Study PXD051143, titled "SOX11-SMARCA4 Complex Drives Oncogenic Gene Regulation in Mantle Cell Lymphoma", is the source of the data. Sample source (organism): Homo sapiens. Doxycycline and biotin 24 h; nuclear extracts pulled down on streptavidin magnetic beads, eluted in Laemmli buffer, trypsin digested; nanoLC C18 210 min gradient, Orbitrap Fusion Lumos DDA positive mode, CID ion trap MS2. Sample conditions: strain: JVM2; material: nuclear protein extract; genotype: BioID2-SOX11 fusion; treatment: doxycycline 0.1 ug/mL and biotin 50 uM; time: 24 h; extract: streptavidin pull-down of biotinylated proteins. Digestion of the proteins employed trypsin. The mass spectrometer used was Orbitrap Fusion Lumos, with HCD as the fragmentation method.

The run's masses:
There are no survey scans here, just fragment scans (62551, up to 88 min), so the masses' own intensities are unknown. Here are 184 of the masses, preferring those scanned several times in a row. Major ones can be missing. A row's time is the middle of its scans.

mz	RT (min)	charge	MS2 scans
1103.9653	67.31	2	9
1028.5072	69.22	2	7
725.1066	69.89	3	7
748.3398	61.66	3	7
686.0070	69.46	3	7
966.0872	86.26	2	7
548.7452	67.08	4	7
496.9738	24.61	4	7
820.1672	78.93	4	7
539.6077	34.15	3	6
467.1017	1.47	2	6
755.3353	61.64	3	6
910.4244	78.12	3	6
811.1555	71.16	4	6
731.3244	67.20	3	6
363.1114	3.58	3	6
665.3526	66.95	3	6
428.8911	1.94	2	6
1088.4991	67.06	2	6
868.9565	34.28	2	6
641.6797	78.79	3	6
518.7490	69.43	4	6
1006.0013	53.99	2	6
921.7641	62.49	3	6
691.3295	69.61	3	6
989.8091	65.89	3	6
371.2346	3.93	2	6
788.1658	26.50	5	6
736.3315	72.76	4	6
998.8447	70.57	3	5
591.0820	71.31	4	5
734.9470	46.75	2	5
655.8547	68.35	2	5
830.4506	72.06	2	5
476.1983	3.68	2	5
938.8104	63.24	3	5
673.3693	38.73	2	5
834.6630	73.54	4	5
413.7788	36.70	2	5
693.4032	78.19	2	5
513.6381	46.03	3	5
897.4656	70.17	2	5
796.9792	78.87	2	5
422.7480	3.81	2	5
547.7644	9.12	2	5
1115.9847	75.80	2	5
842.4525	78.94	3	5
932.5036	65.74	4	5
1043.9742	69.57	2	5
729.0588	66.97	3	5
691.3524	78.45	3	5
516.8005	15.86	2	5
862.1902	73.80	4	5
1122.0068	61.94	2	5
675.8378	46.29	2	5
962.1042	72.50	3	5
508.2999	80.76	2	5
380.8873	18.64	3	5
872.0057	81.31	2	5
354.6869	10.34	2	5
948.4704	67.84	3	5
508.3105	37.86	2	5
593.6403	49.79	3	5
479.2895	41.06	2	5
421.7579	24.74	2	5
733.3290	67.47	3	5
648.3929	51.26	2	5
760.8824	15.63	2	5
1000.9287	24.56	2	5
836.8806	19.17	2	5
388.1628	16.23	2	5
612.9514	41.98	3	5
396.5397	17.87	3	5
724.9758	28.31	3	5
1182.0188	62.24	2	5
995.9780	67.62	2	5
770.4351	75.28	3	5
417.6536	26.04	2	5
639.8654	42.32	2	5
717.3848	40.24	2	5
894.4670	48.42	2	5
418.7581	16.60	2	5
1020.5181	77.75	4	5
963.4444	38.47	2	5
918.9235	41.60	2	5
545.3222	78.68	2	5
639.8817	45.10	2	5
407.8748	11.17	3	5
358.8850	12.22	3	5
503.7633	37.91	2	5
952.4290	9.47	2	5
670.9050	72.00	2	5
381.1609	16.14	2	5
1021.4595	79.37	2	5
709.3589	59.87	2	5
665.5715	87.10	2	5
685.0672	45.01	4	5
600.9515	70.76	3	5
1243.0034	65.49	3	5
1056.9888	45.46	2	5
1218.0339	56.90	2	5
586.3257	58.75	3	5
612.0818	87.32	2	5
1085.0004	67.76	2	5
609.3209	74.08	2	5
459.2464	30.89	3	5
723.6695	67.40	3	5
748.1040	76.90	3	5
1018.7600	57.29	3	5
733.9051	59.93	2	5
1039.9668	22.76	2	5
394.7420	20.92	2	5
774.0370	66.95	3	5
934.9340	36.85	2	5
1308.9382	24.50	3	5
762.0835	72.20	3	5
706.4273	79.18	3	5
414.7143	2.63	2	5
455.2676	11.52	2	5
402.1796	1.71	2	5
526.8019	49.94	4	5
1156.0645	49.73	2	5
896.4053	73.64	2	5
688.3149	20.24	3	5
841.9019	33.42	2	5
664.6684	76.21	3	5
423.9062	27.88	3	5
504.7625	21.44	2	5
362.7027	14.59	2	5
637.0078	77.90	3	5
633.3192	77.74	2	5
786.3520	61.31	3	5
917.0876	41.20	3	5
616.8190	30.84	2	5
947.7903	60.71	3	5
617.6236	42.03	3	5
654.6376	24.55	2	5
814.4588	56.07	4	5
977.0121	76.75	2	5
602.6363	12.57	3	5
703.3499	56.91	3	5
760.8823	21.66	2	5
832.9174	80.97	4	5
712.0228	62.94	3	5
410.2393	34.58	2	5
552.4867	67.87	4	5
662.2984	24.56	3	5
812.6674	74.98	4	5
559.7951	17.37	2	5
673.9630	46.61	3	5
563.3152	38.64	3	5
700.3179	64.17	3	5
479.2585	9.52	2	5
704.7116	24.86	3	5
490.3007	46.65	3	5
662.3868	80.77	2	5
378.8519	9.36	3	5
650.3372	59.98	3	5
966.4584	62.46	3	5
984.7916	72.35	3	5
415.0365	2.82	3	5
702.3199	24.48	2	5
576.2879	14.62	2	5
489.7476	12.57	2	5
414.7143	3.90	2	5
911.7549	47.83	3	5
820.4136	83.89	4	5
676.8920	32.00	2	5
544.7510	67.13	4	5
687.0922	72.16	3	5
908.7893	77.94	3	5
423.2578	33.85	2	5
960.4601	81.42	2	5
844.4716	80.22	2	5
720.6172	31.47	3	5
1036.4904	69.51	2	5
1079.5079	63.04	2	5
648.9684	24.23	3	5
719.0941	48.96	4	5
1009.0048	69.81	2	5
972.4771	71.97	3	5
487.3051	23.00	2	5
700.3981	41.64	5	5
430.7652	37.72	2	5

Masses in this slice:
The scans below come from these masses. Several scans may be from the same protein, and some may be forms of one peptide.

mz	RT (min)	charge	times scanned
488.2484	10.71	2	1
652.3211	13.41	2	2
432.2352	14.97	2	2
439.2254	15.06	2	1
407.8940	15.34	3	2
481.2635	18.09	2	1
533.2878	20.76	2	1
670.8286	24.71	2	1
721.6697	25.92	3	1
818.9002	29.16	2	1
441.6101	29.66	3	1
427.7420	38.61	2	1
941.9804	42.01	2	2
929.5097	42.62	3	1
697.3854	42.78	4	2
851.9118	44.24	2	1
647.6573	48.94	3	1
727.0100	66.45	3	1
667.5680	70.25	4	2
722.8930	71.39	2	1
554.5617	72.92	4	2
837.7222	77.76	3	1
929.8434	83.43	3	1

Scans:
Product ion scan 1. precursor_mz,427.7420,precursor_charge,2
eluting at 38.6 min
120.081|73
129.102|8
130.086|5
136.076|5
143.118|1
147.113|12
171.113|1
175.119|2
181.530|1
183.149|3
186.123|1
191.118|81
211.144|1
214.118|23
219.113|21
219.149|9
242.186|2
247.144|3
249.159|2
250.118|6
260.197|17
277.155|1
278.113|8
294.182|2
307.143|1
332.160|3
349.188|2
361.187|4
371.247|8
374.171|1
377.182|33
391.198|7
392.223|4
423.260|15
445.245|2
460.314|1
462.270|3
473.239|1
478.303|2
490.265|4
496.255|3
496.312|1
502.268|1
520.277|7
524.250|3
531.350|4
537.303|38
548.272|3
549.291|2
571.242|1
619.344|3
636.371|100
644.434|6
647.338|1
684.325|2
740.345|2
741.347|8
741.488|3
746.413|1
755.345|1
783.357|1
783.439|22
Proposed peptides:
- AFVNYLK, probability 99%
Protein: Mediator of RNA polymerase II transcription subunit 31 (MED31, Q9Y3C7)
Identified fragments:
120.081: immonium F
129.102: y(1)-18
130.086: y(1)-17
136.076: immonium Y
147.113: y(1)
186.123: internal-VN-28
191.118: a(2)
214.118: internal-VN
219.113: b(2)
219.149: internal-FV-28
242.186: y(2)-18
247.144: internal-FV
249.159: internal-YL-28
250.118: internal-NY-28
260.197: y(2)
277.155: internal-YL
278.113: internal-NY
361.187: internal-FVN
377.182: internal-VNY
391.198: internal-NYL
392.223: y(6)^2
423.260: y(3)
490.265: internal-VNYL
520.277: y(4)-17
524.250: internal-FVNY
537.303: y(4)
619.344: y(5)-17
636.371: y(5)
783.439: y(6)
Likely interfering peptide: LPLATIVK [z=2] - b(2) 211.144, y(4) 460.314, b(5) 496.312, y(5) 531.350, y(6) 644.434, y(7) 741.488

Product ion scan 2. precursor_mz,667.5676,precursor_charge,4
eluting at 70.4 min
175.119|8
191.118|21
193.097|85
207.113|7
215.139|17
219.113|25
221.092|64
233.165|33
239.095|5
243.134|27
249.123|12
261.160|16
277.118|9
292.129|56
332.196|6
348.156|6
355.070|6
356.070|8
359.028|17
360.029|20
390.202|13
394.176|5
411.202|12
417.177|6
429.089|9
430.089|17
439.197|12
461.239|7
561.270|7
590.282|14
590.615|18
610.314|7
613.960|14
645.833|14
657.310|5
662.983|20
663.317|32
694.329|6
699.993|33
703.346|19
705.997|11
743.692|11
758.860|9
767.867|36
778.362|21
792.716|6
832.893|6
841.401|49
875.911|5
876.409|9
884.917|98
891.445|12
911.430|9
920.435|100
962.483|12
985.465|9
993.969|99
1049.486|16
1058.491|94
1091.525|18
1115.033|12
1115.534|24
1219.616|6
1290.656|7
Proposed peptides:
- GYAFIEFASFEDAKEALNSC[Carbamidomethyl]NKR, probability 99%
Protein: Nucleolin (NCL, P19338)
Identified fragments:
175.119: y(1)
191.118: internal-AF-28
215.139: internal-IE-28
219.113: internal-AF
221.092: b(2)
233.165: internal-FI-28
243.134: internal-IE
249.123: internal-EF-28
261.160: internal-FI
277.118: internal-EF
292.129: b(3)
332.196: internal-AFI
348.156: internal-EFA
390.202: internal-FIE
411.202: a(4)
439.197: b(4)
461.239: internal-AFIE
561.270: y(14)^3
590.282: y(15)^3
590.615: y(15)^3 M+1
610.314: y(10)^2
613.960: y(16)^3
645.833: y(11)^2
662.983: y(17)^3
663.317: p-17^4
703.346: y(12)^2
705.997: y(18)^3
743.692: y(19)^3
758.860: y(13)-18^2
767.867: y(13)^2
778.362: y(6)
792.716: y(20)^3
832.893: y(14)-17^2
841.401: y(14)^2
875.911: y(15)-18^2
876.409: y(15)-17^2
884.917: y(15)^2
891.445: y(7)
911.430: y(16)-18^2
920.435: y(16)^2
962.483: y(8)
985.465: y(17)-17^2
993.969: y(17)^2
1049.486: y(18)-18^2
1058.491: y(18)^2
1091.525: y(9)
1115.033: y(19)^2
1115.534: y(19)^2 M+1
1219.616: y(10)
1290.656: y(11)

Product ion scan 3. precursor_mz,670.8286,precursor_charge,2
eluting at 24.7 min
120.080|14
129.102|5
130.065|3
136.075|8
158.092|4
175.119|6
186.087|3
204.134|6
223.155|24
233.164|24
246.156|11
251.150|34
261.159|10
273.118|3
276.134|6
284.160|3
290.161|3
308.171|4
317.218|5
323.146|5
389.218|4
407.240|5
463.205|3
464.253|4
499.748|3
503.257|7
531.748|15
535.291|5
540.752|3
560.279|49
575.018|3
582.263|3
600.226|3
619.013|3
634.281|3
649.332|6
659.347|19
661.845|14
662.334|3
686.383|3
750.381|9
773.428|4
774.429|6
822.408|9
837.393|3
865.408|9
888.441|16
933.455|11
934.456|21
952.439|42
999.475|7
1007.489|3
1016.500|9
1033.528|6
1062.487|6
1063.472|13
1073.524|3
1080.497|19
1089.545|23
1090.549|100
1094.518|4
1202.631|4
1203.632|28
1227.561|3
Proposed peptides:
- LFQSDTNAM[Oxidation]LGK, probability 99%
Protein: YEATS domain-containing protein 4 (YEATS4, O95619)
Identified fragments:
120.080: immonium F
129.102: y(1)-18
204.134: y(2)
233.164: a(2)
261.159: b(2)
317.218: y(3)
389.218: b(3)
464.253: y(4)
531.748: y(10)-18^2
535.291: y(5)
540.752: y(10)^2
649.332: y(6)
686.383: y(7)-64
750.381: y(7)
865.408: y(8)
888.441: y(9)-64
952.439: y(9)
1016.500: y(10)-64
1062.487: y(10)-18
1063.472: y(10)-17
1073.524: b(10)-64
1080.497: y(10)
1227.561: y(11)
Likely interfering peptide: HIGVC[Carbamidomethyl]ISVANNR [z=2] - y(1) 175.119, b(2) 251.150, b(3) 308.171, b(4) 407.240, y(7) 773.428, y(8) 933.455, y(10) 1089.545, y(11) 1202.631

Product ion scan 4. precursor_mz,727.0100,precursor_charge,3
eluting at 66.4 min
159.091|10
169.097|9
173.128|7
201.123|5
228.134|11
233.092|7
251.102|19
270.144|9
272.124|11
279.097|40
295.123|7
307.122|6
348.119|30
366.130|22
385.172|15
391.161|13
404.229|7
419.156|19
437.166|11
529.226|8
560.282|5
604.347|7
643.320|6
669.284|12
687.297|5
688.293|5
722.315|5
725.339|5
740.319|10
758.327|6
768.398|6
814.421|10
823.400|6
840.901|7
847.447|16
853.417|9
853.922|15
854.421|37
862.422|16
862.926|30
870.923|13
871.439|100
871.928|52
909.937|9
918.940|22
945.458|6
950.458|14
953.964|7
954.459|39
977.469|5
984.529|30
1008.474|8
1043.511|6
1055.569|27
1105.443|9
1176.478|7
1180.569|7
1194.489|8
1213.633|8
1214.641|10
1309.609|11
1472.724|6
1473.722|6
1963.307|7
Proposed peptides:
- GDVAEGDLIEHFSQ[Deamidated]FGTVEK, probability 80%
- anything else, probability 20%
Protein: Heterogeneous nuclear ribonucleoprotein A0 (HNRNPA0, Q13151), if the peptide is right
Identified fragments:
272.124: b(3)
529.226: b(6)
768.398: y(13)^2
854.421: y(15)^2
909.937: y(16)-18^2
918.940: y(16)^2
945.458: y(17)-18^2
954.459: y(17)^2
1043.511: y(9)
1180.569: y(10)
1309.609: y(11)

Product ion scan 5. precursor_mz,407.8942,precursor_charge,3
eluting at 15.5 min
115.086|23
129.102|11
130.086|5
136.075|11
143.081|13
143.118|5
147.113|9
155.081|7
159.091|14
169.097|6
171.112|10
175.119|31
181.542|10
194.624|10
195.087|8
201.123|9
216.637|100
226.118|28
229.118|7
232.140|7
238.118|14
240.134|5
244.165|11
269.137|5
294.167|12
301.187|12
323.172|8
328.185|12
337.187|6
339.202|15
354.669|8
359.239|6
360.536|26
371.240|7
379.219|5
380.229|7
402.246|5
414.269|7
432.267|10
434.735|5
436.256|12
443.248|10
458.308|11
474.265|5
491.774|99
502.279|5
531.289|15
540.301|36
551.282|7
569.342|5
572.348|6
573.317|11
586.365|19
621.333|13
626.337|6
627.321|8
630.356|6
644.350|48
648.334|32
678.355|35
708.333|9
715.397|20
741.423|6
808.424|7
Proposed peptides:
- AAPPQIPDTRR, probability 99%
Protein: Chromatin modification-related protein MEAF6 (MEAF6, Q9HAF1)
Identified fragments:
115.086: a(2)
143.081: b(2)
169.097: internal-AP
175.119: y(1)
216.637: y(3)^2
226.118: internal-PQ
240.134: b(3)
323.172: internal-PPQ
328.185: y(8)^3
337.187: b(4)
339.202: internal-PQI
360.536: y(9)^3
379.219: y(6)^2
432.267: y(3)
434.735: y(7)-17^2
436.256: internal-PPQI
443.248: y(7)^2
491.774: y(8)^2
540.301: y(9)^2
551.282: internal-PQIPD
626.337: y(5)-18
627.321: y(5)-17
644.350: y(5)
648.334: internal-PPQIPD

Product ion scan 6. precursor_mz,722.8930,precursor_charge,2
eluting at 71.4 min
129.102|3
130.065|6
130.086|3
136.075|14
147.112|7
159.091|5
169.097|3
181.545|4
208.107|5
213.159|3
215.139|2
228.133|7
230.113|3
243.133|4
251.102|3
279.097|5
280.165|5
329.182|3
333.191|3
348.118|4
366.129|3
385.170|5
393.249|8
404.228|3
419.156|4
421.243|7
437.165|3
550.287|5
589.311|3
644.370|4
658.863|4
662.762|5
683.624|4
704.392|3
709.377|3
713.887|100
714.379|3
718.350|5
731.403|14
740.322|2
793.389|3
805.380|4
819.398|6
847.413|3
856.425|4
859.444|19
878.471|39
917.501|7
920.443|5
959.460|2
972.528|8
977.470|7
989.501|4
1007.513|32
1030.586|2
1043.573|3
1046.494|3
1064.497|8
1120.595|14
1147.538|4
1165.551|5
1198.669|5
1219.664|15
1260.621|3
Proposed peptides:
- QPVLEFSLENLR, probability 99%
Protein: KAT8 regulatory NSL complex subunit 1 (KANSL1, Q7Z3B3)
Identified fragments:
208.107: b(2)-18
213.159: internal-VL
215.139: internal-LE-28
228.133: internal-NL
243.133: internal-LE
421.243: b(4)-17
550.287: b(5)-17
644.370: y(5)
658.863: y(11)^2
713.887: p-18^2
714.379: b(6)
731.403: y(6)
878.471: y(7)
989.501: y(8)-18
1007.513: y(8)
1120.595: y(9)
1219.664: y(10)

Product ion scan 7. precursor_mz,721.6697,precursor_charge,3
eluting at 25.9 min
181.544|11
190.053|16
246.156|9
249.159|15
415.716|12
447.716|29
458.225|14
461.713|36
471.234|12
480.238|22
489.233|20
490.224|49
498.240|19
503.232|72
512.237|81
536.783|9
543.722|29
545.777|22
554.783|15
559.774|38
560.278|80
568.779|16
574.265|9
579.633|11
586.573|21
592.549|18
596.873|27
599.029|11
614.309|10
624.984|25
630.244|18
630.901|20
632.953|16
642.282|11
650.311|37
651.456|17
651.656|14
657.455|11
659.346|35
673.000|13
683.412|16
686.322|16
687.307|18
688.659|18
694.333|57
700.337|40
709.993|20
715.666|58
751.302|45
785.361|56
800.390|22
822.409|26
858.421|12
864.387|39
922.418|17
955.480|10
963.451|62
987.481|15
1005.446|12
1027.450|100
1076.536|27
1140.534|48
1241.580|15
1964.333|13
Proposed peptides:
- [Acetyl]-M[Oxidation]DIRPNHTIYINNM[Oxidation]NDK, probability 99%
Protein: U2 small nuclear ribonucleoprotein B'' (SNRPB2, P08579)
Identified fragments:
190.053: b(1)
461.713: b(7)^2
503.232: b(8)-18^2
512.237: b(8)^2
559.774: b(9)-18^2
568.779: b(9)^2
574.265: b(4)
650.311: b(10)^2
687.307: y(6)-64
700.337: p-64^3
715.666: p-18^3
751.302: y(6)
785.361: b(6)
800.390: y(7)-64
858.421: b(7)-64
864.387: y(7)
922.418: b(7)
955.480: y(16)-64^2
963.451: y(8)-64
987.481: y(16)^2
1027.450: y(8)
1076.536: y(9)-64
1140.534: y(9)
1241.580: y(10)

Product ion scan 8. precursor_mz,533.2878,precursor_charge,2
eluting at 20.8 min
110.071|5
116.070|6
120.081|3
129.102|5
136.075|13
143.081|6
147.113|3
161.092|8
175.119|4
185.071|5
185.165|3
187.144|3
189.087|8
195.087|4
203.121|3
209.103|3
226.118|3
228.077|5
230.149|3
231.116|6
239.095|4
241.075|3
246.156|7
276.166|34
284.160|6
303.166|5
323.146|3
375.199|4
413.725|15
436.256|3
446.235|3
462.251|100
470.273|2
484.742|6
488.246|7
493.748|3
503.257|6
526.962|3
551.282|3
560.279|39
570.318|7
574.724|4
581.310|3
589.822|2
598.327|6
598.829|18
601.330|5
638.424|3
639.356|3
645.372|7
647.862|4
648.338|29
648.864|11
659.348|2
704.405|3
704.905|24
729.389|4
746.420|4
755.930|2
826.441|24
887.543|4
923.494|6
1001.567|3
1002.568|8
Against scan 5, this peptide measures about 156.10 Da lighter. Recurring here: scan 5's b(2) and y(1). Shifted by that mass, divided by the ion's charge: scan 5's y(3) to 276.166 (y(2) here), y(5) to 488.246 (y(4) here), y(8)^2 to 413.725 (y(7)^2 here), y(9)^2 to 462.251 (y(8)^2 here).
Proposed peptides:
- AAPPQIPDTR, probability 99%
Protein: Chromatin modification-related protein MEAF6 (MEAF6, Q9HAF1)
Identified fragments:
143.081: b(2)
175.119: y(1)
276.166: y(2)
413.725: y(7)^2
436.256: internal-PPQI
462.251: y(8)^2
488.246: y(4)
551.282: internal-PQIPD
601.330: y(5)
648.338: internal-PPQIPD
729.389: y(6)
826.441: y(7)
923.494: y(8)

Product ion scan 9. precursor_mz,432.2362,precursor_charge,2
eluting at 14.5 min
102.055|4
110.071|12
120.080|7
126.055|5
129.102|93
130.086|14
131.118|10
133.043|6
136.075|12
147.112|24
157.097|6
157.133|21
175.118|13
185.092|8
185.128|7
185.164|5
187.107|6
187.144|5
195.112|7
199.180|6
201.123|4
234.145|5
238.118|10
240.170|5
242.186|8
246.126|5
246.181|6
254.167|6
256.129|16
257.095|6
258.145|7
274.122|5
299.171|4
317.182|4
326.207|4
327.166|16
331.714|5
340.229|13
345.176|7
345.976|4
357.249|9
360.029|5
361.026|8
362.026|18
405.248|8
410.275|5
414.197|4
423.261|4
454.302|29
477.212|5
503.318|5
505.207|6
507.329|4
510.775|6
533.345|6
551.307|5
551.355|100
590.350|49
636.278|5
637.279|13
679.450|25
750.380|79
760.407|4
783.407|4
Proposed peptides:
- IC[Carbamidomethyl]SSGLVK, probability 99%
Protein: Ribonuclease P protein subunit p14 (RPP14, O95059)
Identified fragments:
129.102: y(1)-18
130.086: y(1)-17
133.043: immonium C(cam)
147.112: y(1)
246.126: a(2)
246.181: y(2)
258.145: internal-SGL
274.122: b(2)
345.176: internal-SSGL
477.212: a(5)
503.318: y(5)
505.207: b(5)
590.350: y(6)
750.380: y(7)

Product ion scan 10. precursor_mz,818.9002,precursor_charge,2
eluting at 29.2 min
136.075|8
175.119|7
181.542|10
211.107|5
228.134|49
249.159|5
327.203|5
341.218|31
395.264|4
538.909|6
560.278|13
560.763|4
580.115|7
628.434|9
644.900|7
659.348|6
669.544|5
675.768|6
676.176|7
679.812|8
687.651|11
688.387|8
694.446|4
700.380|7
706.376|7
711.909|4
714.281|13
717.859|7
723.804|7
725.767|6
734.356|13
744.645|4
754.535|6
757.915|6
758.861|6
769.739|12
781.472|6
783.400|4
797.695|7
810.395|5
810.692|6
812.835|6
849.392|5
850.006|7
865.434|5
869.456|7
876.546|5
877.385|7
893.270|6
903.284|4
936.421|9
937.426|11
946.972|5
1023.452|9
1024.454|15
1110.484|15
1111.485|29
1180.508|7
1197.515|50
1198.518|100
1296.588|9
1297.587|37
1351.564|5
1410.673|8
Proposed peptides:
- LNLVSSSSDGTC[Carbamidomethyl]VAAR, probability 99%
Protein: KAT8 regulatory NSL complex subunit 1 (KANSL1, Q7Z3B3)
Identified fragments:
175.119: y(1)
211.107: b(2)-17
228.134: b(2)
327.203: internal-NLV
341.218: b(3)
734.356: y(7)
810.395: p-17^2
849.392: y(8)
936.421: y(9)
937.426: y(9) M+1
1023.452: y(10)
1110.484: y(11)
1197.515: y(12)
1296.588: y(13)

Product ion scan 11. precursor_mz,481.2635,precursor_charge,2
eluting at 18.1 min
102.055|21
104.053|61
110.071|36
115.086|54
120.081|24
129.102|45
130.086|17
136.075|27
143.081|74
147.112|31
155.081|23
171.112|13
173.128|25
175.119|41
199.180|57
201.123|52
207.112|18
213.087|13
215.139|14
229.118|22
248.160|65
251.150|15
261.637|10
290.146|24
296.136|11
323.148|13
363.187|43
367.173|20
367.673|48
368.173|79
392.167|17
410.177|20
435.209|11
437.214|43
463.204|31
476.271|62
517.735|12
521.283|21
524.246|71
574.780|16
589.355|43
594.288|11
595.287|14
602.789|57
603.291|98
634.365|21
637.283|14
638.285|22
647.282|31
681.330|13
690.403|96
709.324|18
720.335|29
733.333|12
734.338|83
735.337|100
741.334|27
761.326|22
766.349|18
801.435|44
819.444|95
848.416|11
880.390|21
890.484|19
Proposed peptides:
- AAETIIDTK, probability 99%
Protein: DNA-directed RNA polymerase I subunit RPA49 (POLR1E, Q9GZS1)
Identified fragments:
102.055: immonium E
115.086: a(2)
129.102: y(1)-18
130.086: y(1)-17
143.081: b(2)
147.112: y(1)
248.160: y(2)
363.187: y(3)
476.271: y(4)
589.355: y(5)
690.403: y(6)
801.435: y(7)-18
819.444: y(7)
890.484: y(8)

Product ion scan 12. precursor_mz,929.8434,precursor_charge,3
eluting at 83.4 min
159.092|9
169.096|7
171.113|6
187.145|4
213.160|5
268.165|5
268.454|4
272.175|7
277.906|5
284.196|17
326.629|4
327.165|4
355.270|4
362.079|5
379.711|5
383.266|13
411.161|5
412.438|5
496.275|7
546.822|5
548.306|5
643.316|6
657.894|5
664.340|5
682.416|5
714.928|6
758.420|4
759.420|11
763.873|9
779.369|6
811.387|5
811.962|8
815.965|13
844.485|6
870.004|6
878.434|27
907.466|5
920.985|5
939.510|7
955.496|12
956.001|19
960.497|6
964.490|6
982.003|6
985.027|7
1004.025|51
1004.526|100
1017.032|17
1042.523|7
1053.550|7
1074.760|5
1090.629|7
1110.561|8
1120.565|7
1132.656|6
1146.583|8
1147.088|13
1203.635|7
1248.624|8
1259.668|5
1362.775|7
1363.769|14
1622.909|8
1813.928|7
Proposed peptides:
- GLIVLGEVPPPEHTTDLFLPLSSEVK, probability 90%
Protein: KAT8 regulatory NSL complex subunit 1 (KANSL1, Q7Z3B3)
Identified fragments:
171.113: b(2)
284.196: b(3)
355.270: a(4)
383.266: b(4)
682.416: b(7)
759.420: y(7)
955.496: y(17)^2
956.001: y(17)^2 M+1
1004.025: y(18)^2
1004.526: y(18)^2 M+1
1053.550: y(19)^2
1132.656: y(10)
1146.583: y(21)^2
1147.088: y(21)^2 M+1

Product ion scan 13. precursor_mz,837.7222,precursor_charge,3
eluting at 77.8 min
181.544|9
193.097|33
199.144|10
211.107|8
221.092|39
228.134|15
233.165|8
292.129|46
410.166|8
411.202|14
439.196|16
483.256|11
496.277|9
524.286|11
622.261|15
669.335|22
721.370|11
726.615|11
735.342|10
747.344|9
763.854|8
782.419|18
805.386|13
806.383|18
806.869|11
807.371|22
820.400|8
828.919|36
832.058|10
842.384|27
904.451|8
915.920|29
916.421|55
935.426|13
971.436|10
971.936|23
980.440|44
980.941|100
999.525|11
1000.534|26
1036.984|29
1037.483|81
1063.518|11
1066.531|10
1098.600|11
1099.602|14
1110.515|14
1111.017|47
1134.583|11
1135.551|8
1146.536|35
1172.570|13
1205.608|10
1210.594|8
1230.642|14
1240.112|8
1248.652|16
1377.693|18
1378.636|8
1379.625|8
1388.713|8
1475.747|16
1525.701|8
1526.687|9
Relative to scan 2, the neutral mass is about 156.10 Da lighter. Shared peaks include that scan's b(2), b(3) and b(4). Shifted by that mass: that scan's y(6) to 622.261 (y(5) here), y(7) to 735.342 (y(6) here), y(8) to 806.383 (y(7) here), y(9) to 935.426 (y(8) here), y(10) to 1063.518 (y(9) here).
Proposed peptides:
- GYAFIEFASFEDAKEALNSC[Carbamidomethyl]NK, probability 99%
Protein: Nucleolin (NCL, P19338)
Identified fragments:
193.097: a(2)
221.092: b(2)
228.134: internal-LN
292.129: b(3)
411.202: a(4)
439.196: b(4)
622.261: y(5)
735.342: y(6)
806.383: y(7)
806.869: y(14)^2
842.384: y(15)^2
915.920: y(16)^2
916.421: y(16)^2 M+1
935.426: y(8)
971.436: y(17)-18^2
971.936: y(17)-17^2
980.440: y(17)^2
980.941: y(17)^2 M+1
1036.984: y(18)^2
1037.483: b(19)-17^2
1063.518: y(9)
1110.515: y(19)^2
1378.636: y(12)
1525.701: y(13)

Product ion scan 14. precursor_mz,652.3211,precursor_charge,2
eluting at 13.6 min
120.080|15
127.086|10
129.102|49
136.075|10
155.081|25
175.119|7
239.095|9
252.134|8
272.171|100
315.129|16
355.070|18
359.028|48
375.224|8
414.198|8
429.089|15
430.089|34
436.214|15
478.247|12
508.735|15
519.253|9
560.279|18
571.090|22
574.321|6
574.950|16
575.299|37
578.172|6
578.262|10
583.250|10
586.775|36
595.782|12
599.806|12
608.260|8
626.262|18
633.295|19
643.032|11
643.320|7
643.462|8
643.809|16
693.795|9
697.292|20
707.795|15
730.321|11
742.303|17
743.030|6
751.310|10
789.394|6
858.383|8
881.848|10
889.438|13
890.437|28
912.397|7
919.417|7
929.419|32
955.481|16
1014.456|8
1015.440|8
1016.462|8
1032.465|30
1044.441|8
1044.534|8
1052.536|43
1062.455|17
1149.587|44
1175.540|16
Proposed peptides:
- KLEEDDQAKDI, probability 99%
Protein: YEATS domain-containing protein 4 (YEATS4, O95619)
Identified fragments:
375.224: y(3)
574.321: y(5)
578.262: b(10)-17^2
586.775: b(10)^2
643.320: p-18^2
643.809: p-17^2
730.321: b(6)
858.383: b(7)
912.397: b(8)-17
929.419: b(8)
1044.441: y(9)-18
1062.455: y(9)
1175.540: y(10)

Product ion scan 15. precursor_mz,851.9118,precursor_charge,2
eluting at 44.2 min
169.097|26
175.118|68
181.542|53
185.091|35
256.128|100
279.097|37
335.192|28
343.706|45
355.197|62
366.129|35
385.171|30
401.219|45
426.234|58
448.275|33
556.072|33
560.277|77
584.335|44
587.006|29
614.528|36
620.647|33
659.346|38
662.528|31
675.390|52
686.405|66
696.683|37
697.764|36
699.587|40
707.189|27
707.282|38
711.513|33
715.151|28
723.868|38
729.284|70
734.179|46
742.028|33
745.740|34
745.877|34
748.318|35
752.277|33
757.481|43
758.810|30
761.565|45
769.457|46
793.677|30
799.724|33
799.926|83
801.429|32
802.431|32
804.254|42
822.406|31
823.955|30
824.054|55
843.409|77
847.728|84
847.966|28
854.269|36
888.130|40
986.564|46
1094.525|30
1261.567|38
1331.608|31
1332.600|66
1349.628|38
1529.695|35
Proposed peptides:
- [Acetyl]-AAAVAMETDDAGNRLR, probability 90%
Protein: Mediator of RNA polymerase II transcription subunit 31 (MED31, Q9Y3C7)
Identified fragments:
175.118: y(1)
185.091: b(2)
256.128: b(3)
355.197: b(4)
426.234: b(5)
686.405: y(6)
801.429: y(7)
802.431: y(7) M+1
1331.608: y(12)-17

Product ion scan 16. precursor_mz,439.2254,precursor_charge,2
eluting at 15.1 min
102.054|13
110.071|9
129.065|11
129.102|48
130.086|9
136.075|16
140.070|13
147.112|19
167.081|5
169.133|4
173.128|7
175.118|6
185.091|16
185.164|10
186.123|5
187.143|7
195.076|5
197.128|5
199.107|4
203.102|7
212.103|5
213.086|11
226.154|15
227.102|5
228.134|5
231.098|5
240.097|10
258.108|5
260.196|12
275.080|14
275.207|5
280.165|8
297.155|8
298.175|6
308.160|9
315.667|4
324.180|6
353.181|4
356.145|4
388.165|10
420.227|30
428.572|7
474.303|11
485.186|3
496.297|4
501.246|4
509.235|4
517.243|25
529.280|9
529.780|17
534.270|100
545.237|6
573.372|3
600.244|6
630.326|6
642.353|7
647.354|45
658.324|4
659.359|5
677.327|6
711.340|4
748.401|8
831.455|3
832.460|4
Proposed peptides:
- ETINC[Carbamidomethyl]LK, probability 99%
Protein: YEATS domain-containing protein 4 (YEATS4, O95619)
Identified fragments:
102.054: a(1)
129.102: y(1)-18
130.086: y(1)-17
147.112: y(1)
203.102: a(2)
213.086: b(2)-18
228.134: internal-IN
231.098: b(2)
260.196: y(2)
275.080: internal-NC[Carbamidomethyl]
315.667: y(5)-17^2
324.180: y(5)^2
388.165: internal-INC[Carbamidomethyl]
420.227: y(3)
501.246: internal-INC[Carbamidomethyl]L
517.243: y(4)-17
534.270: y(4)
600.244: b(5)-18
630.326: y(5)-17
647.354: y(5)
748.401: y(6)

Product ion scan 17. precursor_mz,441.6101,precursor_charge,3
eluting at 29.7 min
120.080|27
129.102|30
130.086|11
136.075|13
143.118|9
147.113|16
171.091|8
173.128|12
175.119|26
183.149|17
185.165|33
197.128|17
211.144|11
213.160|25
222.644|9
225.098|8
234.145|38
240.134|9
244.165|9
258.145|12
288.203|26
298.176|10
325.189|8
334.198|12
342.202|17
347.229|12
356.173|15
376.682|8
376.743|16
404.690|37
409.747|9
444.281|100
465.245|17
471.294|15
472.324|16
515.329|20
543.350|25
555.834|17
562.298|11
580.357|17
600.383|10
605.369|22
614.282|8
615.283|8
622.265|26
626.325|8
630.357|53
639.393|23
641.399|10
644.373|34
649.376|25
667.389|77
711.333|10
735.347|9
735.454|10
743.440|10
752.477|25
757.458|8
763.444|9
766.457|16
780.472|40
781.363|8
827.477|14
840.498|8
Proposed peptides:
- LVRPNSIVPLSK, probability 99%
Protein: KAT8 regulatory NSL complex subunit 1 (KANSL1, Q7Z3B3)
Identified fragments:
129.102: y(1)-18
130.086: y(1)-17
147.113: y(1)
183.149: internal-PL-28
185.165: a(2)
197.128: internal-VP
211.144: internal-PL
213.160: b(2)
222.644: y(4)^2
234.145: y(2)
298.176: internal-PLS
325.189: b(6)-18^2
334.198: b(6)^2
347.229: y(3)
444.281: y(4)
543.350: y(5)
555.834: y(10)^2
580.357: b(5)
605.369: y(11)^2
639.393: a(6)
649.376: b(6)-18
667.389: b(6)
752.477: a(7)
763.444: b(7)-17
780.472: b(7)

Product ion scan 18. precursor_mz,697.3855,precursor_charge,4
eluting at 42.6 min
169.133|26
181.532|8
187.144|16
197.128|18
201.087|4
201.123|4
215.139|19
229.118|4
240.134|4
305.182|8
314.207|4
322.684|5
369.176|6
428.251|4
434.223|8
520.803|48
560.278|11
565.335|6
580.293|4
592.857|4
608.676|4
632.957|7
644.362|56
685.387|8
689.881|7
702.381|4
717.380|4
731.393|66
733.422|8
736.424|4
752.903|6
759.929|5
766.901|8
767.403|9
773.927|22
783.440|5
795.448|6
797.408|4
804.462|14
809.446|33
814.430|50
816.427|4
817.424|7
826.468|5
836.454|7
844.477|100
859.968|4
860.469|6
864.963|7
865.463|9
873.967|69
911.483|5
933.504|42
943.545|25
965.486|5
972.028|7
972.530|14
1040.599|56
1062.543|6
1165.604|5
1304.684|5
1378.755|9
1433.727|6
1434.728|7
Proposed peptides:
- TLVNKEEPPKELPAAEPVLSPLEGTK, probability 99%
Protein: Polymerase delta-interacting protein 3 (POLDIP3, Q9BY77)
Identified fragments:
187.144: a(2)
197.128: b(2)-18
201.087: internal-AE
201.123: internal-LS
215.139: b(2)
240.134: internal-PAA
305.182: y(3)
314.207: b(3)
322.684: y(6)^2
369.176: internal-PAAE
428.251: b(4)
434.223: y(4)
520.803: y(10)^2
565.335: internal-PPKEL
644.362: y(6)
685.387: b(6)
689.881: b(12)^2
731.393: y(7)
773.927: b(14)^2
797.408: b(7)-17
809.446: b(15)^2
814.430: b(7)
826.468: y(8)-18
844.477: y(8)
864.963: b(16)-18^2
865.463: b(16)-18^2 M+1
873.967: b(16)^2
911.483: b(8)
943.545: y(9)
972.028: b(18)^2
972.530: b(18)^2 M+1
1040.599: y(10)
1378.755: b(12)

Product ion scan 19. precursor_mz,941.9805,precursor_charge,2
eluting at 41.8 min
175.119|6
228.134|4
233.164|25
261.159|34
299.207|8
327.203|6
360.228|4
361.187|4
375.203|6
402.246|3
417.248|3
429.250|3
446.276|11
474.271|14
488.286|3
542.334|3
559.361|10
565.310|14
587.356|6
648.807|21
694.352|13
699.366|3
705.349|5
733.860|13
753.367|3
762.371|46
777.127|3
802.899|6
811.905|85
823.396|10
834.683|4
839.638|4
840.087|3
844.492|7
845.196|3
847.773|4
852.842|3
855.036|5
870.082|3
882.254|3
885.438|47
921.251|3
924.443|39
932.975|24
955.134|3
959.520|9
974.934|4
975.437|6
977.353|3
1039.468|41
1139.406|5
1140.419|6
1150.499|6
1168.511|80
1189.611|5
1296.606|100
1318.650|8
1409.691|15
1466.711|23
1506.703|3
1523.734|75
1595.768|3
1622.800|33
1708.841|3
Proposed peptides:
- IFVGGIKEDTEEYNLR, probability 99%
Protein: Heterogeneous nuclear ribonucleoprotein A3 (HNRNPA3, P51991)
Identified fragments:
175.119: y(1)
228.134: internal-NL
233.164: a(2)
261.159: b(2)
299.207: internal-GIK
327.203: internal-VGGI
360.228: b(3)
361.187: internal-FVGG
402.246: y(3)
417.248: b(4)
446.276: a(5)
474.271: b(5)
559.361: a(6)
565.310: y(4)
587.356: b(6)
648.807: y(10)^2
694.352: y(5)
705.349: y(11)^2
733.860: y(12)^2
753.367: y(13)-18^2
762.371: y(13)^2
802.899: y(14)-18^2
811.905: y(14)^2
823.396: y(6)
844.492: b(8)
885.438: y(15)^2
924.443: y(7)
932.975: p-18^2
959.520: b(9)
1039.468: y(8)
1150.499: y(9)-18
1168.511: y(9)
1189.611: b(11)
1296.606: y(10)
1318.650: b(12)
1409.691: y(11)
1466.711: y(12)
1506.703: y(13)-17
1523.734: y(13)
1595.768: b(14)
1622.800: y(14)
1708.841: b(15)

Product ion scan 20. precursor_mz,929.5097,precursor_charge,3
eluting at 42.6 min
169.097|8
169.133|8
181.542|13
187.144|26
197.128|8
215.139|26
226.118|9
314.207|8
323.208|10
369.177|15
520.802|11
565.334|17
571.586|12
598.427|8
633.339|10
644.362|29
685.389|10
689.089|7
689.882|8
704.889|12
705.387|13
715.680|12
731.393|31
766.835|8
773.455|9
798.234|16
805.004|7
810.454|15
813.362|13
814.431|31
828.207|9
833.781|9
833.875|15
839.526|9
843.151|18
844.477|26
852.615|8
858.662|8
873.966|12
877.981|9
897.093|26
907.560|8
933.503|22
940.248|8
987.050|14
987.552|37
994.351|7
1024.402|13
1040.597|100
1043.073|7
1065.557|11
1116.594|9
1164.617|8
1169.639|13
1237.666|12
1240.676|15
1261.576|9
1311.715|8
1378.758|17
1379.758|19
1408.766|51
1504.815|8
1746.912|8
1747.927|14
Same neutral mass as scan 18, in a different charge state and at about the same time. Recurring here: that scan's b(12), b(12)^2, b(16)^2, y(6), y(7), y(8), y(10) and y(10)^2.
Proposed peptides:
- TLVNKEEPPKELPAAEPVLSPLEGTK, probability 99%
Protein: Polymerase delta-interacting protein 3 (POLDIP3, Q9BY77)
Identified fragments:
169.097: internal-PA
187.144: a(2)
197.128: b(2)-18
215.139: b(2)
314.207: b(3)
323.208: internal-PPK
369.177: internal-PAAE
520.802: y(10)^2
565.334: internal-PPKEL
633.339: b(11)^2
644.362: y(6)
685.389: b(6)
689.882: b(12)^2
704.889: y(14)^2
705.387: y(14)^2 M+1
731.393: y(7)
814.431: b(7)
844.477: y(8)
873.966: b(16)^2
987.050: y(19)^2
1040.597: y(10)
1169.639: y(11)
1240.676: y(12)
1311.715: y(13)
1378.758: b(12)
1379.758: b(12) M+1
1408.766: y(14)
1504.815: y(15)-17
1746.912: b(16)
1747.927: b(16) M+1

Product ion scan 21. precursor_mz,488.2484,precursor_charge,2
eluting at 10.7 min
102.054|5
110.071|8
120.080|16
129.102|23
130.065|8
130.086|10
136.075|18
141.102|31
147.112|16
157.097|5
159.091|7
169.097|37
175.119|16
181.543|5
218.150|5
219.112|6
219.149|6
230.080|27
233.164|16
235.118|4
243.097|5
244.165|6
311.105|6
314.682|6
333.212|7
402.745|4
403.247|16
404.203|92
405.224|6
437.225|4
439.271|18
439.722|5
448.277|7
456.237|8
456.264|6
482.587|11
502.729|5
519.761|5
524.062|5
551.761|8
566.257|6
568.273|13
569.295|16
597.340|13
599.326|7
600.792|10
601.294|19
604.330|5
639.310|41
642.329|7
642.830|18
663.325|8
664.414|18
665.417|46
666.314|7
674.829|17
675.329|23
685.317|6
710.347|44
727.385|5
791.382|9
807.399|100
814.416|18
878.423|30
Proposed peptides:
- PAPAATYER, probability 99%
Protein: Ribonuclease P protein subunit p14 (RPP14, O95059)
Identified fragments:
102.054: immonium E
136.075: immonium Y
141.102: a(2)
169.097: b(2)
175.119: y(1)
404.203: y(7)^2
439.722: y(8)^2
568.273: y(4)
639.310: y(5)
710.347: y(6)
807.399: y(7)

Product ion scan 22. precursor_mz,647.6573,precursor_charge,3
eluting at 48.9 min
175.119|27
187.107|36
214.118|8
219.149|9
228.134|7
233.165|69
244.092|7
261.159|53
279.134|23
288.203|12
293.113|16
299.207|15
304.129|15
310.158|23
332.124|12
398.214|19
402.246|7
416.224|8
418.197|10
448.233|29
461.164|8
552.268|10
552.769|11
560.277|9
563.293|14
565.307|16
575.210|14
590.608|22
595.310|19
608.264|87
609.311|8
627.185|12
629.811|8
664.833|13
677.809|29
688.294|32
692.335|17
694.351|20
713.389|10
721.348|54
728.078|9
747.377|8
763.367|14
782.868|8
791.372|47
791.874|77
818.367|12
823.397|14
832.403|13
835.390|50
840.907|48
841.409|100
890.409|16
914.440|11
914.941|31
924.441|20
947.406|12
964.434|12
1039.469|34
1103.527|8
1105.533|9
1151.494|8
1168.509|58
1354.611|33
Relative to scan 19, the neutral mass is about 58.00 Da heavier. Shared peaks include that scan's y(1), y(3), y(4), y(5), y(6), y(7), y(8) and y(9). Moved by the same mass, divided by the ion's charge: that scan's y(10) to 1354.611, y(10)^2 to 677.809, y(13)^2 to 791.372, y(14)^2 to 840.907, y(15)^2 to 914.440.
Proposed peptides:
- IFVGGIK[Carboxymethyl]EDTEEYNLR, probability 75%
- anything else, probability 25%
Protein: Heterogeneous nuclear ribonucleoprotein A3 (HNRNPA3, P51991), if the peptide is right
Identified fragments:
175.119: y(1)
214.118: internal-VGG
228.134: internal-GGI
233.165: a(2)
261.159: b(2)
288.203: y(2)
402.246: y(3)
565.307: y(4)
677.809: y(10)^2
694.351: y(5)
791.372: y(13)^2
791.874: y(13)^2 M+1
823.397: y(6)
840.907: y(14)^2
914.440: y(15)^2
924.441: y(7)
1039.469: y(8)
1151.494: y(9)-17
1168.509: y(9)
1354.611: y(10)

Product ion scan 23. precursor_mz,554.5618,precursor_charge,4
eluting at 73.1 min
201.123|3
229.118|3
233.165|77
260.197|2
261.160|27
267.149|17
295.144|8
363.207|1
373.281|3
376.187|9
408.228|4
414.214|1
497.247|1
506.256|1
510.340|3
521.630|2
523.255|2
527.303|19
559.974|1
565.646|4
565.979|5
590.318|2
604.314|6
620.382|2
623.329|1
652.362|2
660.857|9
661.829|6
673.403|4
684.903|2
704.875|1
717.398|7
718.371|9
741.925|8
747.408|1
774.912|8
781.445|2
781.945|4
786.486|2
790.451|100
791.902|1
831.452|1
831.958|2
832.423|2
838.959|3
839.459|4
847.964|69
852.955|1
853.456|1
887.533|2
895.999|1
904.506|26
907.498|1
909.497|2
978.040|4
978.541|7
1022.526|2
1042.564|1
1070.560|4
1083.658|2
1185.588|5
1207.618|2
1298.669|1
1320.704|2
Proposed peptides:
- IFFIDPNERPVTLYHLLK, probability 99%
Protein: YEATS domain-containing protein 4 (YEATS4, O95619)
Identified fragments:
201.123: internal-VT
229.118: internal-ID
233.165: a(2)
260.197: y(2)
261.160: b(2)
267.149: internal-FF-28
295.144: internal-FF
373.281: y(3)
376.187: internal-FID
408.228: b(3)
414.214: internal-LYH
497.247: internal-PNER
510.340: y(4)
523.255: internal-FFID
527.303: y(13)^3
565.646: y(14)^3
565.979: y(14)^3 M+1
620.382: y(10)^2
652.362: y(16)^3
673.403: y(5)
684.903: y(11)^2
741.925: y(12)^2
781.445: y(13)-18^2
781.945: y(13)-17^2
786.486: y(6)
790.451: y(13)^2
838.959: y(14)-18^2
839.459: y(14)-17^2
847.964: y(14)^2
853.456: b(14)^2
887.533: y(7)
895.999: y(15)-17^2
904.506: y(15)^2
978.040: y(16)^2
978.541: y(16)^2 M+1
1042.564: y(17)-18^2
1083.658: y(9)

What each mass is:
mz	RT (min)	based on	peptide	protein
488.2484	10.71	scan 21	PAPAATYER	RPP14
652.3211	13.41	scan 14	KLEEDDQAKDI	YEATS4
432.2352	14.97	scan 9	IC[Carbamidomethyl]SSGLVK	RPP14
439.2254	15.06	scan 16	ETINC[Carbamidomethyl]LK	YEATS4
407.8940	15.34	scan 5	AAPPQIPDTRR	MEAF6
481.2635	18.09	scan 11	AAETIIDTK	POLR1E
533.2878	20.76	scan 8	AAPPQIPDTR	MEAF6
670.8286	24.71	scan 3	LFQSDTNAM[Oxidation]LGK	YEATS4
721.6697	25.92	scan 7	[Acetyl]-M[Oxidation]DIRPNHTIYINNM[Oxidation]NDK	SNRPB2
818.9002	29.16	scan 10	LNLVSSSSDGTC[Carbamidomethyl]VAAR	KANSL1
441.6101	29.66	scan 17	LVRPNSIVPLSK	KANSL1
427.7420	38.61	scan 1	AFVNYLK	MED31
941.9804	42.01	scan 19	IFVGGIKEDTEEYNLR	HNRNPA3
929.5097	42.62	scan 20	TLVNKEEPPKELPAAEPVLSPLEGTK	POLDIP3
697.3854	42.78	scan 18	TLVNKEEPPKELPAAEPVLSPLEGTK	POLDIP3
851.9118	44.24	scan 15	[Acetyl]-AAAVAMETDDAGNRLR	MED31
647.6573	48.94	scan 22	IFVGGIK[Carboxymethyl]EDTEEYNLR (uncertain)	HNRNPA3, if the peptide is right
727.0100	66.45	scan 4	GDVAEGDLIEHFSQ[Deamidated]FGTVEK (uncertain)	HNRNPA0, if the peptide is right
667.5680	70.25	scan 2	GYAFIEFASFEDAKEALNSC[Carbamidomethyl]NKR	NCL
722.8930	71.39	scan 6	QPVLEFSLENLR	KANSL1
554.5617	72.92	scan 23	IFFIDPNERPVTLYHLLK	YEATS4
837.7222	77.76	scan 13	GYAFIEFASFEDAKEALNSC[Carbamidomethyl]NK	NCL
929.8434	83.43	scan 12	GLIVLGEVPPPEHTTDLFLPLSSEVK	KANSL1

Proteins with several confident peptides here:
- Scans 1 and 15: 2 peptides of Mediator of RNA polymerase II transcription subunit 31 (MED31, Q9Y3C7). These scans cover residues 2-17 and 47-53 of its 131 residues.
- Scans 2 and 13: 2 peptides of Nucleolin (NCL, P19338). These scans cover residues 524-546 of its 710 residues.
- Scans 3, 14, 16 and 23: 4 peptides of YEATS domain-containing protein 4 (YEATS4, O95619). These scans cover residues 102-131, 206-212 and 217-227 of its 227 residues.
- Scans 5 and 8: 2 peptides of Chromatin modification-related protein MEAF6 (MEAF6, Q9HAF1). These scans cover residues 7-17 of its 191 residues.
- Scans 6, 10, 12 and 17: 4 peptides of KAT8 regulatory NSL complex subunit 1 (KANSL1, Q7Z3B3). These scans cover residues 128-139, 478-503, 577-592 and 604-615 of its 1105 residues.
- Scans 9 and 21: 2 peptides of Ribonuclease P protein subunit p14 (RPP14, O95059). These scans cover residues 2-10 and 77-84 of its 124 residues.